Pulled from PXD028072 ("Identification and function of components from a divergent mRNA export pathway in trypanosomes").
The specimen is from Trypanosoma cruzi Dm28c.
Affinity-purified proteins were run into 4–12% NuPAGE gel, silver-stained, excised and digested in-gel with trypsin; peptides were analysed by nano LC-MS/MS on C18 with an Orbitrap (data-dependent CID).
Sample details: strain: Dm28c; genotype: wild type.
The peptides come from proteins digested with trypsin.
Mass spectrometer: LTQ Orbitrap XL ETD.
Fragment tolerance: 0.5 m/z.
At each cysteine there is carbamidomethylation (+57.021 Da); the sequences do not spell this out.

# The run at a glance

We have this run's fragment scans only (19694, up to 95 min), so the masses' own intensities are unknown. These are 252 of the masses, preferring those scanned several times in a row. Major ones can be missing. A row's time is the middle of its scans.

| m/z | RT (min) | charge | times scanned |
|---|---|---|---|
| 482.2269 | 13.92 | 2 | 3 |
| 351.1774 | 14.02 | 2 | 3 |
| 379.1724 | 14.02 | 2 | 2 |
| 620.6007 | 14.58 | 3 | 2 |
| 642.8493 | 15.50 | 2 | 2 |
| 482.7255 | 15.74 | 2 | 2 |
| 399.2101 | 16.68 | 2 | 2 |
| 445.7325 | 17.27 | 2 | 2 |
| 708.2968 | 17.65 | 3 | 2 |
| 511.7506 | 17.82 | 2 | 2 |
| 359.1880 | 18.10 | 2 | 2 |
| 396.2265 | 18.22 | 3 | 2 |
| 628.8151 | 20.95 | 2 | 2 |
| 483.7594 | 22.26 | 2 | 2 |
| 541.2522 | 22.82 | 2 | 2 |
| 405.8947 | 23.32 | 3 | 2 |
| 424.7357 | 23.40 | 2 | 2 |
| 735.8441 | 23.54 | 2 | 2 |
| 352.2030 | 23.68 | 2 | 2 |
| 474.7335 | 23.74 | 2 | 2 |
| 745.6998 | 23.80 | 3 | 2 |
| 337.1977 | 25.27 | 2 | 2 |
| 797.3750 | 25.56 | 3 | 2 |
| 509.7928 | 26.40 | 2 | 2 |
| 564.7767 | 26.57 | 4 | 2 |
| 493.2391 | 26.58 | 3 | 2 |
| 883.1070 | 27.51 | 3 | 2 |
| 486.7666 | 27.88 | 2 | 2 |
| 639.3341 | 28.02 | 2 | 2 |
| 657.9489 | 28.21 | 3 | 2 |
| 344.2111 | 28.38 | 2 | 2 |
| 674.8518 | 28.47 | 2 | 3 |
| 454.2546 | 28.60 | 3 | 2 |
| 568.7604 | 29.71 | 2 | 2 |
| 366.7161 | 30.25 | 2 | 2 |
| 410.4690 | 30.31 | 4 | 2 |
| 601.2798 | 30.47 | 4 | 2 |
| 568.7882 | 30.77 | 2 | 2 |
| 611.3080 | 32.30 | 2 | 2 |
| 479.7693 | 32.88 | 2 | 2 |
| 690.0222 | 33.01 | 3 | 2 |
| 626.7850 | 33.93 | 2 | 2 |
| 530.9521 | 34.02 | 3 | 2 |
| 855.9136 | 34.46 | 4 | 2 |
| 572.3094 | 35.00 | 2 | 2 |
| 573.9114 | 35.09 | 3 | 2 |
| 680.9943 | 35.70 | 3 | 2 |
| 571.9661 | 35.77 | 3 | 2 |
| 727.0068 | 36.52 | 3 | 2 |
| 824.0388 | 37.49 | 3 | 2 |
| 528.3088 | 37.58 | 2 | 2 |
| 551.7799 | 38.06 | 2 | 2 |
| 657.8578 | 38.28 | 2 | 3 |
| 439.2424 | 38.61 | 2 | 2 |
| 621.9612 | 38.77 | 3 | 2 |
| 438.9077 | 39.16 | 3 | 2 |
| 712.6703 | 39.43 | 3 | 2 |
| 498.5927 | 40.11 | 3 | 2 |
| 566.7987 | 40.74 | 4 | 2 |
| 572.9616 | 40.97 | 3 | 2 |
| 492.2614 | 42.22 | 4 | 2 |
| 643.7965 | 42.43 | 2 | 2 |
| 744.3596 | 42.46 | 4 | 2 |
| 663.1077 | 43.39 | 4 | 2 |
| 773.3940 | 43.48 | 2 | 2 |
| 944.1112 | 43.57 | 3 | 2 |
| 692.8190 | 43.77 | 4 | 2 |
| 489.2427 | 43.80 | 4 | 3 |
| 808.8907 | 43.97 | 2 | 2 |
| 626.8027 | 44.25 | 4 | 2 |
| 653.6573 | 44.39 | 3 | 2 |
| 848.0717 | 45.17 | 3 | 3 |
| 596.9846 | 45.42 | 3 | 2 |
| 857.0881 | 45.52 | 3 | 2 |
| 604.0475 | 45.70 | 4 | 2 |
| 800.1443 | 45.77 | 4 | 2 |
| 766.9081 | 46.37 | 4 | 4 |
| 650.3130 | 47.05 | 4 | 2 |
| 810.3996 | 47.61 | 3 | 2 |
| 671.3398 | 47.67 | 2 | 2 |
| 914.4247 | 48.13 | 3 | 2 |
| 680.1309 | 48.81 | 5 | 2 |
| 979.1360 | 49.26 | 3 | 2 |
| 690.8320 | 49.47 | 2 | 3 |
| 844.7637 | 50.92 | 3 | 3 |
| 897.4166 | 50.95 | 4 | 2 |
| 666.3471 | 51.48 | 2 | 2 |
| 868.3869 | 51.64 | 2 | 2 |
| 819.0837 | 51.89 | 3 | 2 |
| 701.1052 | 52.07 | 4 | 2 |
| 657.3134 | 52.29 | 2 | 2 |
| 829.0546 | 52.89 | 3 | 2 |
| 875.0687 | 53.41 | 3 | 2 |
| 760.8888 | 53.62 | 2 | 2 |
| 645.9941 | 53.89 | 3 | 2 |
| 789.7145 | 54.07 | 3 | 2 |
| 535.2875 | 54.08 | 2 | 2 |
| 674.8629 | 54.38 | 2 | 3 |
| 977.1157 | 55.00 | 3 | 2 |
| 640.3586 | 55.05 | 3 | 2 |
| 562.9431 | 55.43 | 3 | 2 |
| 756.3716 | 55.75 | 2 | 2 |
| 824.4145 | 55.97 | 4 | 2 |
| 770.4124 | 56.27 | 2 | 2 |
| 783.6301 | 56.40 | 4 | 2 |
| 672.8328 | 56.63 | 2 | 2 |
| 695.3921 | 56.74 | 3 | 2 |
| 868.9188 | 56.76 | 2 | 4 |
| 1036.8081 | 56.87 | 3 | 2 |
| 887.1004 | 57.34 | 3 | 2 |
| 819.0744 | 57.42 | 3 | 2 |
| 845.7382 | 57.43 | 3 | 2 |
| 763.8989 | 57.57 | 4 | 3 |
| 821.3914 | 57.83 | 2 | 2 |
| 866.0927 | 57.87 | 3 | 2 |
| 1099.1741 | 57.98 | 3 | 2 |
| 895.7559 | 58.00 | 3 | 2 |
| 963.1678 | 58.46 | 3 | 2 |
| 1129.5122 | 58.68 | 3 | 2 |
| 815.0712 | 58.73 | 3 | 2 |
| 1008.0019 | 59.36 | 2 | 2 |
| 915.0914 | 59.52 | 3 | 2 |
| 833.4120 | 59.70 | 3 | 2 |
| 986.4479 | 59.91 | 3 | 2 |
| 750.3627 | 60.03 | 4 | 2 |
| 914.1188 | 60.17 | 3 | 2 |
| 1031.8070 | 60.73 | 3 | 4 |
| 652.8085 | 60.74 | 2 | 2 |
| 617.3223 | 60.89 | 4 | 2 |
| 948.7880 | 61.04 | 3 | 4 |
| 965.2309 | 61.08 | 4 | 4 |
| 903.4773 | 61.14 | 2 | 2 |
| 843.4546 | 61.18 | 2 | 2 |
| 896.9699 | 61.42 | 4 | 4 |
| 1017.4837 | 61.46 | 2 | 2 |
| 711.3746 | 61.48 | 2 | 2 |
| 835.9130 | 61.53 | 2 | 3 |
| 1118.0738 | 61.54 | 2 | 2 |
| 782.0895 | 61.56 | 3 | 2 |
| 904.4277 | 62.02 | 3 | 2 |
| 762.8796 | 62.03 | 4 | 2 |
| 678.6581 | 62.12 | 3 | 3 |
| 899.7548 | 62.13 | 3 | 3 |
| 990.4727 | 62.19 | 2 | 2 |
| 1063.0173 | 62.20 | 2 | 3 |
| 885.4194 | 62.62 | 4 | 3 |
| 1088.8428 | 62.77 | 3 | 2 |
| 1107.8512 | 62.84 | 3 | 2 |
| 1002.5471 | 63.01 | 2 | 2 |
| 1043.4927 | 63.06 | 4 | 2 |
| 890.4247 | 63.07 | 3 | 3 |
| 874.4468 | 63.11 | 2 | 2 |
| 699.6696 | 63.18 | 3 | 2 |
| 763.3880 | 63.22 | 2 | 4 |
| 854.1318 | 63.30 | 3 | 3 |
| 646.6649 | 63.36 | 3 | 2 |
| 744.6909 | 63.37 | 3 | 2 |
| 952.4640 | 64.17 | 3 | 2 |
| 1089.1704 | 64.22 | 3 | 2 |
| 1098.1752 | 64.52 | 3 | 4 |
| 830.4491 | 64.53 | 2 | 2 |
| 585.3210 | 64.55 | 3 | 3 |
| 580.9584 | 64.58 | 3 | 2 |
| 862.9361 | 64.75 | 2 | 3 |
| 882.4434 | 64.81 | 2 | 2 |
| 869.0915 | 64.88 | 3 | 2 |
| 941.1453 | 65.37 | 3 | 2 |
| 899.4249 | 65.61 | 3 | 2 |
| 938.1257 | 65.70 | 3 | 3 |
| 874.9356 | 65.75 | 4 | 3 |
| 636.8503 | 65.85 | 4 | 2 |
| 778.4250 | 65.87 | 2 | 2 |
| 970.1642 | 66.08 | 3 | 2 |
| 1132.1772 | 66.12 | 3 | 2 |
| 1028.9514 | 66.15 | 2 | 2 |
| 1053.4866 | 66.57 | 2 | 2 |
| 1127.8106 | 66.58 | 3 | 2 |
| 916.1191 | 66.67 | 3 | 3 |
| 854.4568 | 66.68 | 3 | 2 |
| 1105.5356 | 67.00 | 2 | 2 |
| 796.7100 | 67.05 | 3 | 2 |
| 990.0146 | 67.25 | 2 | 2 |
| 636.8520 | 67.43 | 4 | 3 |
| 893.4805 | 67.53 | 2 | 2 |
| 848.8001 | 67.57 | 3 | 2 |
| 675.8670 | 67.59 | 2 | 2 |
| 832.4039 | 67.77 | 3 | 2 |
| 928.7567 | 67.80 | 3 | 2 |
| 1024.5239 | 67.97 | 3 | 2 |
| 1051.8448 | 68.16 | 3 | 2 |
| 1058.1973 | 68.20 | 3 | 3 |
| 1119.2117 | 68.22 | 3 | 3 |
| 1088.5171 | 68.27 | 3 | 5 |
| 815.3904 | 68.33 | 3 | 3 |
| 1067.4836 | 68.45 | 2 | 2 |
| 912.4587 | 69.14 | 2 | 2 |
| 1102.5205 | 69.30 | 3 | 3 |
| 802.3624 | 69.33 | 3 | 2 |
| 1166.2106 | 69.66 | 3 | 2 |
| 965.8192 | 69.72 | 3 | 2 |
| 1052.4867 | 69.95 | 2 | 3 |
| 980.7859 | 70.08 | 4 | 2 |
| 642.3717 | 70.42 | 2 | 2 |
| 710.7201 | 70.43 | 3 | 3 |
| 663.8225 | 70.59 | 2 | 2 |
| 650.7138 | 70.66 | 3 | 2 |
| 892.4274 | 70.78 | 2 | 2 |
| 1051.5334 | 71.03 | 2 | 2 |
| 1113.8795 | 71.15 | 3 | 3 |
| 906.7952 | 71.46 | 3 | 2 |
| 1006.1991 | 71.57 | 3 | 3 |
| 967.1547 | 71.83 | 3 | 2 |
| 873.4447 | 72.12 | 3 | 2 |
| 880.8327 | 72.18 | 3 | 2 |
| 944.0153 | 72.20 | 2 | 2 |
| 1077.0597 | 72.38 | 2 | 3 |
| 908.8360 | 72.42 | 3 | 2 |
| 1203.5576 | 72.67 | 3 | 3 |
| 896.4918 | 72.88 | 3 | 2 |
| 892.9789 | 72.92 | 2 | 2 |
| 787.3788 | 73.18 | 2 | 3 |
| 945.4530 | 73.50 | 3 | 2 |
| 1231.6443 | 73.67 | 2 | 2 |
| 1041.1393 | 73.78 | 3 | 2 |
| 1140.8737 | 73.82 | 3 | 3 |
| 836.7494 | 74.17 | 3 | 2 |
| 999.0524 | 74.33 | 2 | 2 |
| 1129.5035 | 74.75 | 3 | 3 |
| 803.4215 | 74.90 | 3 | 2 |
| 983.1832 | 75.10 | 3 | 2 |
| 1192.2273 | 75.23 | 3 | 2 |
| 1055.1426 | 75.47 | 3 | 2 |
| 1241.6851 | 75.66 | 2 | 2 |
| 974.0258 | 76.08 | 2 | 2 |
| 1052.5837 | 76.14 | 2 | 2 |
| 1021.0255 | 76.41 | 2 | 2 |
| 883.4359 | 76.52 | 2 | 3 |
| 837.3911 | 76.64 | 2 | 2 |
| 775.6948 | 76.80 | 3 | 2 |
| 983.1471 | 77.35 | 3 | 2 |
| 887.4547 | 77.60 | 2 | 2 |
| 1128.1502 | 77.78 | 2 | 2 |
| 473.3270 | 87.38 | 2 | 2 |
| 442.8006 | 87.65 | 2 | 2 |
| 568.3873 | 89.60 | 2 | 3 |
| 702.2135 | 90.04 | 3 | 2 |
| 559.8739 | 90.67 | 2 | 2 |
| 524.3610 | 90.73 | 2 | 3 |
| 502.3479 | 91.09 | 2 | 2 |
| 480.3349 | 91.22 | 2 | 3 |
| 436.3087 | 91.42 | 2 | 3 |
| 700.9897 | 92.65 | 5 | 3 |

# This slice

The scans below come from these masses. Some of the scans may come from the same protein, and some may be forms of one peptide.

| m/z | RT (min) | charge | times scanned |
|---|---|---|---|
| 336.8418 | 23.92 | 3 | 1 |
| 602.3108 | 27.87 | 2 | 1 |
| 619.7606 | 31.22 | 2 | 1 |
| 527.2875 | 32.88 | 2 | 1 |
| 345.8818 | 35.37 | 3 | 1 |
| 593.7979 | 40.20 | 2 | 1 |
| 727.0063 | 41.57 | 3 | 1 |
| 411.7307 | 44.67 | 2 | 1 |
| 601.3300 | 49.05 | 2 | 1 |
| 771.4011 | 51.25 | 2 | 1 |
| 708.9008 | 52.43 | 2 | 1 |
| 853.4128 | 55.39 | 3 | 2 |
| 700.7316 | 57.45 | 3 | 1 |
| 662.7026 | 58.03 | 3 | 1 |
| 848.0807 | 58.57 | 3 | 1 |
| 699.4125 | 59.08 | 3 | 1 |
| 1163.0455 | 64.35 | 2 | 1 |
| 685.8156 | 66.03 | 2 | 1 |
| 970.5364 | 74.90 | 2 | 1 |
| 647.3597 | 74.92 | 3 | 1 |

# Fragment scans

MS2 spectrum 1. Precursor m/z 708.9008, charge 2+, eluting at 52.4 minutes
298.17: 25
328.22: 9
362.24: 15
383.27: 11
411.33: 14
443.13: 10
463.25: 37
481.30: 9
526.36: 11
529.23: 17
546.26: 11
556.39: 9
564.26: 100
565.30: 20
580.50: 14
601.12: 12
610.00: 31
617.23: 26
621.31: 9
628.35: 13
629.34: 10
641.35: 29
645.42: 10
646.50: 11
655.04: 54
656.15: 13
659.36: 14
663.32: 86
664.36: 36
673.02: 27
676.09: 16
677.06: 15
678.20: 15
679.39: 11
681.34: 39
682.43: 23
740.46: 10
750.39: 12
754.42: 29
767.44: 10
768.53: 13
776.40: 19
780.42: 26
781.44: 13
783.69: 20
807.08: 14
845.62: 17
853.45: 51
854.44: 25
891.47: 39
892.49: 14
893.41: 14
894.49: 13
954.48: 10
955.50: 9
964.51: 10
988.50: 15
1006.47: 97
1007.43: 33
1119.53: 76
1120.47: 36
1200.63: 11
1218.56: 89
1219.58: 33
ID: VVVIDDIVTTGGTK [confident, 99%]
Source protein: Orotidine 5'-phosphate decarboxylase (C4B63_134g37, A0A2V2UPW3)
Fragment annotation: 298.17: b3 | 362.24: y4 | 383.27: a4 | 411.33: b4 | 463.25: y5 | 526.36: b5 | 546.26: y6-H2O | 564.26: y6 | 565.30: y6 13C | 610.00: y12^2+ | 641.35: b6 | 659.36: y13^2+ | 663.32: y7 | 664.36: y7 13C | 754.42: b7 | 776.40: y8 | 853.45: b8 | 854.44: b8 13C | 891.47: y9 | 892.49: y9 13C | 954.48: b9 | 988.50: y10-H2O | 1006.47: y10 | 1007.43: y10 13C | 1119.53: y11 | 1120.47: y11 13C | 1200.63: y12-H2O | 1218.56: y12 | 1219.58: y12 13C

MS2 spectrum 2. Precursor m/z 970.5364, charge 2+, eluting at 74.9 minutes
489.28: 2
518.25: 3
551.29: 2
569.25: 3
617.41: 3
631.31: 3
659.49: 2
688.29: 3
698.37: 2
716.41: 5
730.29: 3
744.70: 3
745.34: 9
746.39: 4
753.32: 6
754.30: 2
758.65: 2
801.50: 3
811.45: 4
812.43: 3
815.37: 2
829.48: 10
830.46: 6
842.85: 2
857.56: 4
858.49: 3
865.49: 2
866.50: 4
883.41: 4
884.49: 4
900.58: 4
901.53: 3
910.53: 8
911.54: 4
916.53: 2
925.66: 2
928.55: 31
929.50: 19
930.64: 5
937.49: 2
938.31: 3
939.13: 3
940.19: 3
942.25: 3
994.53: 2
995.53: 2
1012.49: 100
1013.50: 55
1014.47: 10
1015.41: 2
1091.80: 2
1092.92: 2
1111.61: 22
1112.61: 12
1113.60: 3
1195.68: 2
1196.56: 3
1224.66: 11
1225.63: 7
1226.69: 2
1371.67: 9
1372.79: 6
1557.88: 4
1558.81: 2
ID: APTLWFLVPGIGAQGGDLK [confident, 99%]
Source protein: Orotidine 5'-phosphate decarboxylase (C4B63_134g37, A0A2V2UPW3)
Fragment annotation: 489.28: y5 | 551.29: b5-H2O | 569.25: b5 | 617.41: y6 | 698.37: b6-H2O | 716.41: b6 | 745.34: y8 | 746.39: y8 13C | 801.50: a7 | 811.45: b7-H2O | 829.48: b7 | 830.46: b7 13C | 900.58: a8 | 910.53: b8-H2O | 928.55: b8 | 929.50: b8 13C | 994.53: y11-H2O | 995.53: y11-NH3 | 1012.49: y11 | 1013.50: y11 13C | 1111.61: y12 | 1112.61: y12 13C | 1195.68: b11 | 1224.66: y13 | 1225.63: y13 13C | 1371.67: y14 | 1372.79: y14 13C | 1557.88: y15 | 1558.81: y15 13C

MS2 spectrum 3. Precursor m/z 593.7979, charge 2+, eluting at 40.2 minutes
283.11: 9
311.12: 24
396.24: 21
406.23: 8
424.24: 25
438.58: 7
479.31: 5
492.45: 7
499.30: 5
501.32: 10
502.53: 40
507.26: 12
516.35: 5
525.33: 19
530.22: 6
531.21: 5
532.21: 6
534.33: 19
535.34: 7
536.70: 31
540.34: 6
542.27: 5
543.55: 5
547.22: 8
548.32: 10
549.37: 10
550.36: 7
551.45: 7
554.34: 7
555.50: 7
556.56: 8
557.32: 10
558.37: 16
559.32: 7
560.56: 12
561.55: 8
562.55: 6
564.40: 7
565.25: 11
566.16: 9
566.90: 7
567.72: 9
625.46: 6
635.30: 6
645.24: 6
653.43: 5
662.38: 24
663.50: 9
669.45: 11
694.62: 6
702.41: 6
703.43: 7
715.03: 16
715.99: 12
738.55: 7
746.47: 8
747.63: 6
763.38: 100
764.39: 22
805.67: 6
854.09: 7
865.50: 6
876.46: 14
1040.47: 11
ID: (-17.03)-QAGAITQQQMK [confident, 99%]
Source protein: Orotidine 5'-phosphate decarboxylase (C4B63_134g37, A0A2V2UPW3)
Fragment annotation: 283.11: a4 | 311.12: b4 | 396.24: a5 | 406.23: y3 | 424.24: b5 | 502.53: y9^2+ | 507.26: b6-H2O | 516.35: y4-H2O | 525.33: b6 | 534.33: y4 | 535.34: y4 13C | 635.30: b7-H2O | 645.24: y5-NH3 | 653.43: b7 | 662.38: y5 | 663.50: y5 13C | 763.38: y6 | 876.46: y7 | 1040.47: b10

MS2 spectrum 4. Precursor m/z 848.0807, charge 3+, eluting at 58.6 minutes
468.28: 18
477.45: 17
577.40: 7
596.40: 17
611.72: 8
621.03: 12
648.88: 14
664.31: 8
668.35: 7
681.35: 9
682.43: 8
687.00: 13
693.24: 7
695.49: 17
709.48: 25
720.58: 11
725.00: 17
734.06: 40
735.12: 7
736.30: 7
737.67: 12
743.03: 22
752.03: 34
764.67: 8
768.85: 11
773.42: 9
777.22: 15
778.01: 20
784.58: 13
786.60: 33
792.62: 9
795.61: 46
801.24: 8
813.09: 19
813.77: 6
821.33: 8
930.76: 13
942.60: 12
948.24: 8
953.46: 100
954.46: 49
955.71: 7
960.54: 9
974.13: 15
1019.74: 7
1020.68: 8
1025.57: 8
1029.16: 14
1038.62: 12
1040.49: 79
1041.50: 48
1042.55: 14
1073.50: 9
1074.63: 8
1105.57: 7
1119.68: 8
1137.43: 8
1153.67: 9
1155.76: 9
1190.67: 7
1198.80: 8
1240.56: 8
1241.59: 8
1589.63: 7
ID: AHAITTSPYMGGDSLSPFLQYASK [confident, 99%]
Source protein: Orotidine 5'-phosphate decarboxylase (C4B63_134g37, A0A2V2UPW3)
Fragment annotation: 468.28: y4 | 477.45: y8^2+ | 596.40: y5 | 621.03: y11^2+ | 664.31: b7-H2O | 695.49: b14^2+ | 709.48: y6 | 743.03: b15-H2O^2+ | 752.03: b15^2+ | 786.60: b16-H2O^2+ | 795.61: b16^2+ | 801.24: y15^2+ | 942.60: b9 | 953.46: y8 | 954.46: y8 13C | 974.13: b19^2+ | 1029.16: b20-H2O^2+ | 1040.49: y9 | 1041.50: y9 13C | 1073.50: b10 | 1119.68: b21^2+ | 1153.67: y10 | 1198.80: b23^2+ | 1240.56: y11 | 1241.59: y11 13C | 1589.63: b16

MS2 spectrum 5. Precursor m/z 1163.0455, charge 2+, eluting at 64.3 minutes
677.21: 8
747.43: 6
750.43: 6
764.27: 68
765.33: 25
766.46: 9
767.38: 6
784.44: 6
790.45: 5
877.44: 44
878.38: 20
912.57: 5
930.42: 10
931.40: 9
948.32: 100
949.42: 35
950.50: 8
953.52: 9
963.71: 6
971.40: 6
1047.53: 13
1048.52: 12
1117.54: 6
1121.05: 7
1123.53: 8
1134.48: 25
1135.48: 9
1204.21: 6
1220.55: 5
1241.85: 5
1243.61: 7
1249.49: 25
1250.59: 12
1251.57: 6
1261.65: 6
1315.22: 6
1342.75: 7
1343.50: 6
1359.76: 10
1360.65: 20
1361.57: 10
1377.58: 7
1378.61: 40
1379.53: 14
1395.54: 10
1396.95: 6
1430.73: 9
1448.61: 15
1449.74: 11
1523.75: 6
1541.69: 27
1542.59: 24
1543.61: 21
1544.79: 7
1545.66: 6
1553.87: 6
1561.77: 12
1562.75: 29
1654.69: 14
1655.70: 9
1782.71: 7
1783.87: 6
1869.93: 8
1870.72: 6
ID: LDNLSQLYEDSVALSNSDEGR [confident, 99%]
Source protein: Nuclear pore complex protein (TCDM_01616, V5BPA4)
Fragment annotation: 677.21: y6 | 764.27: y7 | 765.33: y7 13C | 784.44: b7 | 877.44: y8 | 878.38: y8 13C | 930.42: b8-NH3 or y9-H2O | 948.32: y9 | 949.42: y9 13C | 1047.53: y10 | 1117.54: y11-NH3 | 1134.48: y11 | 1135.48: y11 13C | 1249.49: y12 | 1250.59: y12 13C | 1261.65: b11-NH3 | 1360.65: b12-NH3 or y13-H2O | 1377.58: b12 | 1378.61: y13 | 1379.53: y13 13C | 1430.73: b13-H2O | 1448.61: b13 | 1449.74: b13 13C | 1523.75: y14-H2O | 1541.69: y14 | 1542.59: y14 13C | 1561.77: b14 | 1654.69: y15 | 1655.70: y15 13C | 1782.71: y16 | 1783.87: y16 13C | 1869.93: y17

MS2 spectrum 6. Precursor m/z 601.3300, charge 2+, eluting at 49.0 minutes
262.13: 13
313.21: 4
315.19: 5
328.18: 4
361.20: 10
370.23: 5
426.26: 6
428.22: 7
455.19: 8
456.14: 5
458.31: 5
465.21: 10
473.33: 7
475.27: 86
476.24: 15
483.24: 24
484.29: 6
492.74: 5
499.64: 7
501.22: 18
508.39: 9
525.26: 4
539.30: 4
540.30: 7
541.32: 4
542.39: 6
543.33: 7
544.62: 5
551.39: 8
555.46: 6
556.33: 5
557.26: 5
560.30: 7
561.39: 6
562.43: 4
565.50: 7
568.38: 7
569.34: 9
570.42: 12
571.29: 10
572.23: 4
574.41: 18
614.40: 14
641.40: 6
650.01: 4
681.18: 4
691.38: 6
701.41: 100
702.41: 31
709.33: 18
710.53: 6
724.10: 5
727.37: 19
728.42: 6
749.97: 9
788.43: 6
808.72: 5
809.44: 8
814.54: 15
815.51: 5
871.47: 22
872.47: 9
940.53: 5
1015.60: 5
ID: ADGSGLLINVSR [confident, 99%]
Source protein: Orotidine 5'-phosphate decarboxylase (C4B63_134g37, A0A2V2UPW3)
Fragment annotation: 262.13: y2 | 313.21: b4-H2O | 361.20: y3 | 370.23: b5-H2O | 458.31: y4-NH3 | 475.27: y4 | 476.24: y4 13C | 483.24: b6-H2O | 484.29: b6-H2O 13C | 501.22: b6 | 508.39: y10^2+ | 570.42: y5-H2O | 614.40: b7 | 701.41: y6 | 702.41: y6 13C | 709.33: b8-H2O | 727.37: b8 | 728.42: b8 13C | 814.54: y7 | 815.51: y7 13C | 871.47: y8 | 872.47: y8 13C | 1015.60: y10

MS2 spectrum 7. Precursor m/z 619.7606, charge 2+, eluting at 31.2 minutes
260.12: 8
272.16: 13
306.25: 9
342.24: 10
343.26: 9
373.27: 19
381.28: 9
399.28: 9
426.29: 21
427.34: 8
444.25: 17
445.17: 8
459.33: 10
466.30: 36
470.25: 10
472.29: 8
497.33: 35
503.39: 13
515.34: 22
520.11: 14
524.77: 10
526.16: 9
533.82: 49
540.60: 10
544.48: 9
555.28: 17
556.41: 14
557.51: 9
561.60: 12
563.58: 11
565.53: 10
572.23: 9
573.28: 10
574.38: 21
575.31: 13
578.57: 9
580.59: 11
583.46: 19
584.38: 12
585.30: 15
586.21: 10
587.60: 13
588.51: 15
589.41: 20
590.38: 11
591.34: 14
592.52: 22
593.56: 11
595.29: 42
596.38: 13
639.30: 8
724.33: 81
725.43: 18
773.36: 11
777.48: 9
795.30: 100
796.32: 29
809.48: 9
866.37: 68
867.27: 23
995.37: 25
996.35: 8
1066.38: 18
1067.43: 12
ID: TAAEAAEECMR [confident, 99%]
Source protein: Orotidine 5'-phosphate decarboxylase (C4B63_134g37, A0A2V2UPW3)
Fragment annotation: 306.25: y2 | 373.27: b4 | 426.29: b5-H2O | 427.34: b5-H2O 13C | 444.25: b5 | 466.30: y3 | 497.33: b6-H2O | 515.34: b6 | 533.82: y9^2+ | 595.29: y4 | 596.38: y4 13C | 724.33: y5 | 725.43: y5 13C | 773.36: b8 | 795.30: y6 | 796.32: y6 13C | 866.37: y7 | 867.27: y7 13C | 995.37: y8 | 996.35: y8 13C | 1066.38: y9 | 1067.43: y9 13C

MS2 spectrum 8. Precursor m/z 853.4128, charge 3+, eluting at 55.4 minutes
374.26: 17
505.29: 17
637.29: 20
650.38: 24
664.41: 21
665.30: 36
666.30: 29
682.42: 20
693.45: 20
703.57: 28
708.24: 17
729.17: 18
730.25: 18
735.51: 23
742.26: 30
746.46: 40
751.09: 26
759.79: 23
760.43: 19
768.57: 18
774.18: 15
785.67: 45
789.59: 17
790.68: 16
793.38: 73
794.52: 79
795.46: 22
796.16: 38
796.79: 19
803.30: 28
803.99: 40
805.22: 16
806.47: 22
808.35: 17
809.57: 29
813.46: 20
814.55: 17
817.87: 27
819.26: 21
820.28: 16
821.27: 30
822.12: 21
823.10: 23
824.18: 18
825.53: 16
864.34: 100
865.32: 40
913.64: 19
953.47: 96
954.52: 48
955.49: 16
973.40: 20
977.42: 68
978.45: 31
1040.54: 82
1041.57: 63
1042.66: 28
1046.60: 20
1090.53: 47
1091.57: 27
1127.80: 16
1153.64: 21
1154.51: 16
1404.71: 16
Against scan 4, this peptide measures about 16.00 Da heavier. Recurring here: that scan's y8, y9 and y10. Moved by the same mass, divided by the ion's charge: that scan's b14^2+ to 703.57, b15^2+ to 759.79, b16^2+ to 803.30, b21^2+ to 1127.80.
ID: AHAITTSPYM(+15.99)GGDSLSPFLQYASK [fairly confident, 90%]
Source protein: Orotidine 5'-phosphate decarboxylase (C4B63_134g37, A0A2V2UPW3)
Fragment annotation: 664.41: b7-H2O | 682.42: b7 | 703.57: b14^2+ | 735.51: y14^2+ | 759.79: b15^2+ | 794.52: b16-H2O^2+ | 803.30: b16^2+ | 953.47: y8 | 954.52: y8 13C | 1040.54: y9 | 1041.57: y9 13C | 1127.80: b21^2+ | 1153.64: y10 | 1154.51: y10 13C

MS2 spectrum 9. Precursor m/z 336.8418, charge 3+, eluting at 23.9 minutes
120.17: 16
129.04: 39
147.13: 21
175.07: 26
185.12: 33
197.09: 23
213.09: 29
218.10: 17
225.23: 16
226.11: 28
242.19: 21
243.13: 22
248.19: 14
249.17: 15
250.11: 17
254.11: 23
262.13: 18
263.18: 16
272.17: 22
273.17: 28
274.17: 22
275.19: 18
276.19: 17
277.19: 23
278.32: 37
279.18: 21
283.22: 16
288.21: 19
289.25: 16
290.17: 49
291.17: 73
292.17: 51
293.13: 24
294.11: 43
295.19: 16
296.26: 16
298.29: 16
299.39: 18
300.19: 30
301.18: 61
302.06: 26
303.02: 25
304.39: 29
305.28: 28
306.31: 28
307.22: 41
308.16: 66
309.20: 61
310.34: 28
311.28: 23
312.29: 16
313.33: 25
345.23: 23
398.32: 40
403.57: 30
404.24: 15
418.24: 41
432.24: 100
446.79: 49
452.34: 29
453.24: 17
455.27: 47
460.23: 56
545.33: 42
ID: unassigned

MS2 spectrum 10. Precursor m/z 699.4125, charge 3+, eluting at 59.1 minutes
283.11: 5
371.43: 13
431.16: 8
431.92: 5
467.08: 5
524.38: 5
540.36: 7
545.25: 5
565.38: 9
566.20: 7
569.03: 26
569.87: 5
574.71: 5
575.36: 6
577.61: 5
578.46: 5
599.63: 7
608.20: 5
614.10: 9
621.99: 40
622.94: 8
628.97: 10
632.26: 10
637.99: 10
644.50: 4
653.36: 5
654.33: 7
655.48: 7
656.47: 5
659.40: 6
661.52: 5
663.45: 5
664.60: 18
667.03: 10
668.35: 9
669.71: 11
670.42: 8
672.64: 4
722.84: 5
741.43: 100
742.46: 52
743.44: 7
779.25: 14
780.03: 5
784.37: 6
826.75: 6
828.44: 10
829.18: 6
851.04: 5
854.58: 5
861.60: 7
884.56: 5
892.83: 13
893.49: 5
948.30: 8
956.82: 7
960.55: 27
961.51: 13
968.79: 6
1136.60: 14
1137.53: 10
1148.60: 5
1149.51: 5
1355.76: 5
ID: ALQQVIAHVPANIPVVLDAK [confident, 99%]
Source protein: Orotidine 5'-phosphate decarboxylase (C4B63_134g37, A0A2V2UPW3)
Fragment annotation: 371.43: y7^2+ | 431.16: b8^2+ | 540.36: b5 | 545.25: y5 | 569.03: y11^2+ | 621.99: b12^2+ | 637.99: y18^3+ | 644.50: y6 | 653.36: b6 | 741.43: y7 | 742.46: y7 13C | 779.25: y15^2+ | 828.44: y16^2+ | 854.58: y8 | 861.60: b8 | 892.83: y17^2+ | 956.82: y18^2+ | 960.55: b9 | 961.51: b9 13C | 1136.60: y11 | 1137.53: y11 13C | 1355.76: b13

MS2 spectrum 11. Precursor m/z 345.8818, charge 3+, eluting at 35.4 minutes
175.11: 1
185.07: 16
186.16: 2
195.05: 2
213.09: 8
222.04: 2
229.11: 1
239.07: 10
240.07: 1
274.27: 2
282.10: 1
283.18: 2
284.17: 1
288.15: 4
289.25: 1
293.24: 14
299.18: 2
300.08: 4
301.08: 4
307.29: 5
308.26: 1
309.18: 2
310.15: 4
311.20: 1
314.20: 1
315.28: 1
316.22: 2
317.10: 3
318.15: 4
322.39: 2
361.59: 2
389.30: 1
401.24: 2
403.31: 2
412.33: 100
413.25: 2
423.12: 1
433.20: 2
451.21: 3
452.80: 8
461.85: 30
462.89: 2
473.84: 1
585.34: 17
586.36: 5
ID: LVTHPSILR [confident, 99%]
Source protein: Orotidine 5'-phosphate decarboxylase (C4B63_134g37, A0A2V2UPW3)
Fragment annotation: 185.07: a2 | 213.09: b2 | 288.15: y2 | 293.24: y5^2+ | 309.18: b6-H2O^2+ | 318.15: b6^2+ | 401.24: y3 | 412.33: y7^2+ | 451.21: b4 | 461.85: y8^2+ | 585.34: y5 | 586.36: y5 13C

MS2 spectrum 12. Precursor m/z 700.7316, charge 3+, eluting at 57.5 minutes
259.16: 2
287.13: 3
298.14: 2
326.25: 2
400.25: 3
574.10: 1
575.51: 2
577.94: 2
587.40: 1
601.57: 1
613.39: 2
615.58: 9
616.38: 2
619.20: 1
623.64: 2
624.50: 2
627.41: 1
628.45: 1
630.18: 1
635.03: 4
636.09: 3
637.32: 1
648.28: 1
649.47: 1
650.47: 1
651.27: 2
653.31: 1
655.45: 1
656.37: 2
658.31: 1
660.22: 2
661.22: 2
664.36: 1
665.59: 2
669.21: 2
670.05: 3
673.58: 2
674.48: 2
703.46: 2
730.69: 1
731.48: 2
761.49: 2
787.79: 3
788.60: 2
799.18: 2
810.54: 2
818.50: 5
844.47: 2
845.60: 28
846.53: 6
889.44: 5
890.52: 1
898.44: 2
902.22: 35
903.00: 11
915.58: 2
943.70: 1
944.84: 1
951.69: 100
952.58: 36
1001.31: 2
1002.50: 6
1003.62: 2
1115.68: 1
ID: VVVIDDIVTTGGTKLEAIEK [fairly confident, 90%]
Source protein: Orotidine 5'-phosphate decarboxylase (C4B63_134g37, A0A2V2UPW3)
Fragment annotation: 259.16: y2-NH3 | 615.58: y12-H2O^2+ | 624.50: y12^2+ | 787.79: y15^2+ | 845.60: y16^2+ | 902.22: y17^2+ | 951.69: y18^2+ | 1001.31: y19^2+

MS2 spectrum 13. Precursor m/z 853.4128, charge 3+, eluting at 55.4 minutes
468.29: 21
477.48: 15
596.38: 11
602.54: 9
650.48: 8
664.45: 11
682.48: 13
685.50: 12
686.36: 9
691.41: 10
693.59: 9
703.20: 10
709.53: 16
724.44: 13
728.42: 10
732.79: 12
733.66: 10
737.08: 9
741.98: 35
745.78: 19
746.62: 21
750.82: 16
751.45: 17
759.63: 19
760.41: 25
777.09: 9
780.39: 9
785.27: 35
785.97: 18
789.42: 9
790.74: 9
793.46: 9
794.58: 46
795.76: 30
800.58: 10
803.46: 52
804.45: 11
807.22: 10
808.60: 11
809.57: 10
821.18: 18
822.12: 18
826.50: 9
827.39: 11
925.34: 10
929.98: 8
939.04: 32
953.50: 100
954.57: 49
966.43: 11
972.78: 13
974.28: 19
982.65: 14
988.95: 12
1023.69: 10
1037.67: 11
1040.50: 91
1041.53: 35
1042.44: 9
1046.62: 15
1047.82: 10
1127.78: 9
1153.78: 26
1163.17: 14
The same precursor as scan 8 and at about the same time. Shared peaks include that scan's b7, b16^2+, b21^2+, y8, y9 and y10.
ID: AHAITTSPYM(+15.99)GGDSLSPFLQYASK [confident, 99%]
Source protein: Orotidine 5'-phosphate decarboxylase (C4B63_134g37, A0A2V2UPW3)
Fragment annotation: 468.29: y4 | 596.38: y5 | 602.54: b12^2+ | 664.45: b7-H2O | 682.48: b7 | 691.41: y6-H2O | 709.53: y6 | 794.58: b16-H2O^2+ | 803.46: b16^2+ | 939.04: y17^2+ | 953.50: y8 | 954.57: y8 13C | 1040.50: y9 | 1041.53: y9 13C | 1127.78: b21^2+ | 1153.78: y10 | 1163.17: b22^2+

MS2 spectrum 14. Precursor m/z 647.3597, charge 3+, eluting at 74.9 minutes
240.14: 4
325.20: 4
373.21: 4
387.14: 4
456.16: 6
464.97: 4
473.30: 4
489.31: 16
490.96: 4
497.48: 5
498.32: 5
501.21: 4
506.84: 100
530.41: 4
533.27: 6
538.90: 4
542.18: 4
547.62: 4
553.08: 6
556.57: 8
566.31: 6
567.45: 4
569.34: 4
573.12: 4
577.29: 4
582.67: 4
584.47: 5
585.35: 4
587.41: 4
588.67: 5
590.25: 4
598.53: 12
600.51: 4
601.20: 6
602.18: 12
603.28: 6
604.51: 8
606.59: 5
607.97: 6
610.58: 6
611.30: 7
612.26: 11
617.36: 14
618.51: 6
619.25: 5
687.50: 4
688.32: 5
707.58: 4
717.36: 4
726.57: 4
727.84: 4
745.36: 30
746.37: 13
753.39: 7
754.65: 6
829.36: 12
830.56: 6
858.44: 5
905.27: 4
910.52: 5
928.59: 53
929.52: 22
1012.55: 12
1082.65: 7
Same neutral mass as scan 2, in a different charge state and at about the same time. The peaks in common include scan 2's b5, b7, b8, y5, y6, y8 and y11.
ID: APTLWFLVPGIGAQGGDLK [fairly confident, 90%]
Source protein: Orotidine 5'-phosphate decarboxylase (C4B63_134g37, A0A2V2UPW3)
Fragment annotation: 489.31: y5 | 506.84: y11^2+ | 569.34: b5 | 598.53: b11^2+ | 617.36: y6 | 618.51: y6 13C | 745.36: y8 | 746.37: y8 13C | 829.36: b7 | 858.44: y9 | 910.52: b8-H2O | 928.59: b8 | 929.52: b8 13C | 1012.55: y11 | 1082.65: b10

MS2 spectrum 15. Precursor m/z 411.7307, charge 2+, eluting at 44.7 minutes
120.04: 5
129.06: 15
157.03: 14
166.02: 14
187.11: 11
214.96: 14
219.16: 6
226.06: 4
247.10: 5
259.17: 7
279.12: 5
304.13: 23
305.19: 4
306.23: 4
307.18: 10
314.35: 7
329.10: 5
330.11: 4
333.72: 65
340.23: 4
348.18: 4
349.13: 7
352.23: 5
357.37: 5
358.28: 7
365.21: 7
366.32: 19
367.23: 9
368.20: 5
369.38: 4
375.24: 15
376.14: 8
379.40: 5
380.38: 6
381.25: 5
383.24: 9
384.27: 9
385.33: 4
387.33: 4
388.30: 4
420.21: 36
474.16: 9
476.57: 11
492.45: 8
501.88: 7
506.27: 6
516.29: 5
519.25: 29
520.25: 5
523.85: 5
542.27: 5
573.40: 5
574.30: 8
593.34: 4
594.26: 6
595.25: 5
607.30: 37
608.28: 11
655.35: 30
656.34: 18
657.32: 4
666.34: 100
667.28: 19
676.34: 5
ID: GVFVLCK [fairly confident, 90%]
Source protein: Orotidine 5'-phosphate decarboxylase (C4B63_134g37, A0A2V2UPW3)
Fragment annotation: 120.04: Imm-F | 129.06: a2 or y1-H2O | 157.03: b2 | 304.13: b3 | 307.18: y2 | 333.72: y5^2+ | 375.24: a4 | 383.24: y6^2+ | 420.21: y3 | 516.29: b5 | 519.25: y4 | 520.25: y4 13C | 666.34: y5 | 667.28: y5 13C | 676.34: b6

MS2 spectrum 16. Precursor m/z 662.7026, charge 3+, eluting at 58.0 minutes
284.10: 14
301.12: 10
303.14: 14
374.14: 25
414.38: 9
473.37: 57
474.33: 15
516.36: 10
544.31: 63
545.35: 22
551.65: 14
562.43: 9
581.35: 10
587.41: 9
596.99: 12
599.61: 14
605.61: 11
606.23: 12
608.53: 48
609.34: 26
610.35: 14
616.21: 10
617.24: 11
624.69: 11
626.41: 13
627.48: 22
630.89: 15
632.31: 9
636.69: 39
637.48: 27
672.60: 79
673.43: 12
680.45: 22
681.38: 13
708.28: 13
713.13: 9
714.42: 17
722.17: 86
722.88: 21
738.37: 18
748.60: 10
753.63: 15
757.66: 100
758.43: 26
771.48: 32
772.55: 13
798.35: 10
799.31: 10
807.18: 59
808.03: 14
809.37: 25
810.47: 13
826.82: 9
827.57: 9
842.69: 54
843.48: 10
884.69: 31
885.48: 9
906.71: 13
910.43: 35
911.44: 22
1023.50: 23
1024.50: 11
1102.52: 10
ID: AFDFTRPPVAIGAVAVAQR [confident, 99%]
Source protein: Medium-chain specific acyl-CoA dehydrogenase, mitochondrial (TCDM_14107, V5DPQ5)
Fragment annotation: 303.14: y2 | 374.14: y3 | 473.37: y4 | 474.33: y4 13C | 516.36: b9^2+ | 544.31: y5 | 545.35: y5 13C | 608.53: b11^2+ | 626.41: y6-NH3 | 636.69: b12^2+ | 672.60: b13^2+ | 714.42: y7 | 722.17: b14^2+ | 738.37: b6 | 748.60: b15-H2O^2+ | 753.63: y15^2+ | 757.66: b15^2+ | 771.48: y8 | 772.55: y8 13C | 807.18: b16^2+ | 842.69: b17^2+ | 884.69: y17^2+ | 906.71: b18^2+ | 1102.52: b10

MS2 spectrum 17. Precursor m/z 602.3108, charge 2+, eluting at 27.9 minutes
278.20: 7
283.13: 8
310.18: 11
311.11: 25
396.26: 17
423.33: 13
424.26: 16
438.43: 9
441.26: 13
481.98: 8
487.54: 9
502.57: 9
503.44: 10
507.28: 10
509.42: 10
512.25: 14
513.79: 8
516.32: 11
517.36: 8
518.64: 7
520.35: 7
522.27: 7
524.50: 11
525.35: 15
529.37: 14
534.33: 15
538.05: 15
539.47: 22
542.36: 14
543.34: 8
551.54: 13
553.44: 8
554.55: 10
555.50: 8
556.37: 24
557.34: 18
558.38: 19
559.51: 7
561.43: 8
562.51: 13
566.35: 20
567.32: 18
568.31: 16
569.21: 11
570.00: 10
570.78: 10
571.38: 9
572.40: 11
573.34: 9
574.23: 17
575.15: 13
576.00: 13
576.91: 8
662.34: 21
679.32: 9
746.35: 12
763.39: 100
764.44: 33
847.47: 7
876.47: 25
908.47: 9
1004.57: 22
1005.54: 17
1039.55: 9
Against scan 3, the neutral mass is about 17.03 Da heavier. Recurring here: that scan's y4, y5, y6 and y7. Shifted by that mass: scan 3's b5 to 441.26, b6 to 542.36.
ID: QAGAITQQQMK [confident, 99%]
Source protein: Orotidine 5'-phosphate decarboxylase (C4B63_134g37, A0A2V2UPW3)
Fragment annotation: 278.20: y2 | 310.18: b4-H2O | 311.11: b4-NH3 | 423.33: b5-H2O | 424.26: b5-NH3 | 441.26: b5 | 516.32: y4-H2O | 534.33: y4 | 542.36: b6 | 662.34: y5 | 746.35: y6-NH3 | 763.39: y6 | 764.44: y6 13C | 876.47: y7 | 908.47: b9-H2O | 1004.57: y9 | 1005.54: y9 13C | 1039.55: b10-H2O

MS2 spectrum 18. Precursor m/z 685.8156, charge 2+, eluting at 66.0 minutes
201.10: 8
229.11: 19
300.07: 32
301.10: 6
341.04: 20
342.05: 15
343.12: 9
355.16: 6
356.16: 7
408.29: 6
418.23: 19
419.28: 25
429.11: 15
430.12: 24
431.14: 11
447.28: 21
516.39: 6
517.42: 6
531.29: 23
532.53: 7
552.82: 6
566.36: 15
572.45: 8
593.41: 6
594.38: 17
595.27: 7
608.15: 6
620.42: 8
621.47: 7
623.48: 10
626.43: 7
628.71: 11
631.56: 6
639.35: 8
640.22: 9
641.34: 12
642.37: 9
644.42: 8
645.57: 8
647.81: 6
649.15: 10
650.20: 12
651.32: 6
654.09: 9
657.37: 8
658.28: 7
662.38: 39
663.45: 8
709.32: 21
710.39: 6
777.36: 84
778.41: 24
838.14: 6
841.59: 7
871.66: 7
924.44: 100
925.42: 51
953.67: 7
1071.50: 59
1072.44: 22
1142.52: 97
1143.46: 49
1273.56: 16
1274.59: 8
ID: PMAFFDMLNER [confident, 99%]
Source protein: Orotidine 5'-phosphate decarboxylase (C4B63_134g37, A0A2V2UPW3)
Fragment annotation: 201.10: a2 | 229.11: b2 | 300.07: b3 | 418.23: y3 | 419.28: a4 | 429.11: b4-H2O | 447.28: b4 | 531.29: y4 | 594.38: b5 | 595.27: b5 13C | 644.42: y5-H2O | 662.38: y5 | 663.45: y5 13C | 709.32: b6 | 710.39: b6 13C | 777.36: y6 | 778.41: y6 13C | 924.44: y7 | 925.42: y7 13C | 1071.50: y8 | 1072.44: y8 13C | 1142.52: y9 | 1143.46: y9 13C | 1273.56: y10 | 1274.59: y10 13C

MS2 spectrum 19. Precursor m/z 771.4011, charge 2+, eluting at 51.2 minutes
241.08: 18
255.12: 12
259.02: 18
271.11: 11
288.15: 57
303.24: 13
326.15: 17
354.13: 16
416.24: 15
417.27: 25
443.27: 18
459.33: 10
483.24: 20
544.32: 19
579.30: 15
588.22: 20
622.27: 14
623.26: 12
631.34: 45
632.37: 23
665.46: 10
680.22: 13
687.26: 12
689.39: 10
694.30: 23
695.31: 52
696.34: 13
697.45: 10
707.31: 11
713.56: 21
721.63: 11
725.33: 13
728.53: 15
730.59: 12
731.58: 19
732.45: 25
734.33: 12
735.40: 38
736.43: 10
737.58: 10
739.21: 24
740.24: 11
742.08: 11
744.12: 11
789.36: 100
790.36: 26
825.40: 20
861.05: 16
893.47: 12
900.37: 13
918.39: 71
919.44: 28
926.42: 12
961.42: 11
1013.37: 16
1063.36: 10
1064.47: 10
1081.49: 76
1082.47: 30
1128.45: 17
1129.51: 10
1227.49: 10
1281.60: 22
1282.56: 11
ID: IFSIYEGTSQIQR [confident, 99%]
Source protein: Medium-chain specific acyl-CoA dehydrogenase, mitochondrial (TCDM_14107, V5DPQ5)
Fragment annotation: 303.24: y2 | 416.24: y3 | 443.27: b4-H2O | 544.32: y4 | 631.34: y5 | 632.37: y5 13C | 725.33: a6 | 732.45: y6 | 735.40: b6-H2O | 736.43: b6-H2O 13C | 789.36: y7 | 790.36: y7 13C | 893.47: b8-H2O | 918.39: y8 | 919.44: y8 13C | 1064.47: y9-NH3 | 1081.49: y9 | 1082.47: y9 13C | 1281.60: y11 | 1282.56: y11 13C

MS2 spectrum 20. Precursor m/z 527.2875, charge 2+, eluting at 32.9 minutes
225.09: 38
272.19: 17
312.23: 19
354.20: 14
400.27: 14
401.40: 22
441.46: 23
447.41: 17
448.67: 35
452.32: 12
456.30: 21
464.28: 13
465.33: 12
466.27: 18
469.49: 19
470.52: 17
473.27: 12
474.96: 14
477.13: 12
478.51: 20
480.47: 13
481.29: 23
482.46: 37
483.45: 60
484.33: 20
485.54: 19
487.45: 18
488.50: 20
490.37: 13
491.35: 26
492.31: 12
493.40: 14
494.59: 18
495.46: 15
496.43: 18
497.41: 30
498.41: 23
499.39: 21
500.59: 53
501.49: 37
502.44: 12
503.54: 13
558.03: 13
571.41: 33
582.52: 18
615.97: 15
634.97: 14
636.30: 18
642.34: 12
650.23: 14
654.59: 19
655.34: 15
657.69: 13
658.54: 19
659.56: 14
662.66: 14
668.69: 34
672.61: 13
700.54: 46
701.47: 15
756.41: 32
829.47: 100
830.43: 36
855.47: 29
ID: SHEEAVLLR [confident, 98%]
Source protein: Nuclear pore complex protein (TCDM_01616, V5BPA4)
Fragment annotation: 225.09: b2 | 354.20: b3 | 401.40: y3 | 483.45: b4 or y4-NH3 | 500.59: y4 | 571.41: y5 | 700.54: y6 | 701.47: y6 13C | 829.47: y7 | 830.43: y7 13C

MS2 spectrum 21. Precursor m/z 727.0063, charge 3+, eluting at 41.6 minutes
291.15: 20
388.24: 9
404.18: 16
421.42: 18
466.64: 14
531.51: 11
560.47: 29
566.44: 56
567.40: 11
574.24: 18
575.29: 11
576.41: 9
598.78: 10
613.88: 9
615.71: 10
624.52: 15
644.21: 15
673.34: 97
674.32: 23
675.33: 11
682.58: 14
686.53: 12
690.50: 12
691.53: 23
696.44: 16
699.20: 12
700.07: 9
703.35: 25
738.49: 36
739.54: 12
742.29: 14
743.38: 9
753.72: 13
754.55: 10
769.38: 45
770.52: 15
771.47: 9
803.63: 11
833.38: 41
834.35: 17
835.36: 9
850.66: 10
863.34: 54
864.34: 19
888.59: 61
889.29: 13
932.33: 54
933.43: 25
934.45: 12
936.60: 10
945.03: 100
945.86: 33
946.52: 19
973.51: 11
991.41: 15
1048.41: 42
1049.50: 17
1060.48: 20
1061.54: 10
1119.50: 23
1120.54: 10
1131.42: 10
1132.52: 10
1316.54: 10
ID: unidentified

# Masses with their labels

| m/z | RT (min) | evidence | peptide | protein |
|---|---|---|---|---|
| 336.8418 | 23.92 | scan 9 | unknown | - |
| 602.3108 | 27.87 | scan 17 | QAGAITQQQMK | Orotidine 5'-phosphate decarboxylase (A0A2V2UPW3) |
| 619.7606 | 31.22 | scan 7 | TAAEAAEECMR | Orotidine 5'-phosphate decarboxylase (A0A2V2UPW3) |
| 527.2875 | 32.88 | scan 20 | SHEEAVLLR | Nuclear pore complex protein (V5BPA4) |
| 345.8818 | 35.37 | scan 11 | LVTHPSILR | Orotidine 5'-phosphate decarboxylase (A0A2V2UPW3) |
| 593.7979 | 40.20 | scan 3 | (-17.03)-QAGAITQQQMK | Orotidine 5'-phosphate decarboxylase (A0A2V2UPW3) |
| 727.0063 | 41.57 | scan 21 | unknown | - |
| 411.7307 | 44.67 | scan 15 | GVFVLCK | Orotidine 5'-phosphate decarboxylase (A0A2V2UPW3) |
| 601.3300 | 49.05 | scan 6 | ADGSGLLINVSR | Orotidine 5'-phosphate decarboxylase (A0A2V2UPW3) |
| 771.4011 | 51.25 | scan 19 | IFSIYEGTSQIQR | Medium-chain specific acyl-CoA dehydrogenase, mitochondrial (V5DPQ5) |
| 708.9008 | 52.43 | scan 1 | VVVIDDIVTTGGTK | Orotidine 5'-phosphate decarboxylase (A0A2V2UPW3) |
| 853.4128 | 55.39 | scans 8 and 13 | AHAITTSPYM(+15.99)GGDSLSPFLQYASK | Orotidine 5'-phosphate decarboxylase (A0A2V2UPW3) |
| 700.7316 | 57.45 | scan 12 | VVVIDDIVTTGGTKLEAIEK | Orotidine 5'-phosphate decarboxylase (A0A2V2UPW3) |
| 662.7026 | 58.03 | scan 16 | AFDFTRPPVAIGAVAVAQR | Medium-chain specific acyl-CoA dehydrogenase, mitochondrial (V5DPQ5) |
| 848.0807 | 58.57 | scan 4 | AHAITTSPYMGGDSLSPFLQYASK | Orotidine 5'-phosphate decarboxylase (A0A2V2UPW3) |
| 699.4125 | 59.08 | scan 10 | ALQQVIAHVPANIPVVLDAK | Orotidine 5'-phosphate decarboxylase (A0A2V2UPW3) |
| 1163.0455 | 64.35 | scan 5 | LDNLSQLYEDSVALSNSDEGR | Nuclear pore complex protein (V5BPA4) |
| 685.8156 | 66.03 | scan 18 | PMAFFDMLNER | Orotidine 5'-phosphate decarboxylase (A0A2V2UPW3) |
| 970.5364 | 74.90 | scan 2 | APTLWFLVPGIGAQGGDLK | Orotidine 5'-phosphate decarboxylase (A0A2V2UPW3) |
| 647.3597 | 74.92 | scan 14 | APTLWFLVPGIGAQGGDLK | Orotidine 5'-phosphate decarboxylase (A0A2V2UPW3) |

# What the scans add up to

- Scans 1, 2, 3, 4, 6, 7, 8, 10, 11, 12, 13, 14, 15, 17 and 18: 11 peptides of Orotidine 5'-phosphate decarboxylase (C4B63_134g37, A0A2V2UPW3). These scans cover residues 2-12, 28-38, 67-86, 107-137, 193-211, 220-231, 295-303, 369-388 and 435-445 of its 458 residues.
- Scans 5 and 20: 2 peptides of Nuclear pore complex protein (TCDM_01616, V5BPA4). These scans cover residues 168-176 and 248-268 of its 463 residues.
- Scans 16 and 19: 2 peptides of Medium-chain specific acyl-CoA dehydrogenase, mitochondrial (TCDM_14107, V5DPQ5). These scans cover residues 258-276 and 378-390 of its 401 residues.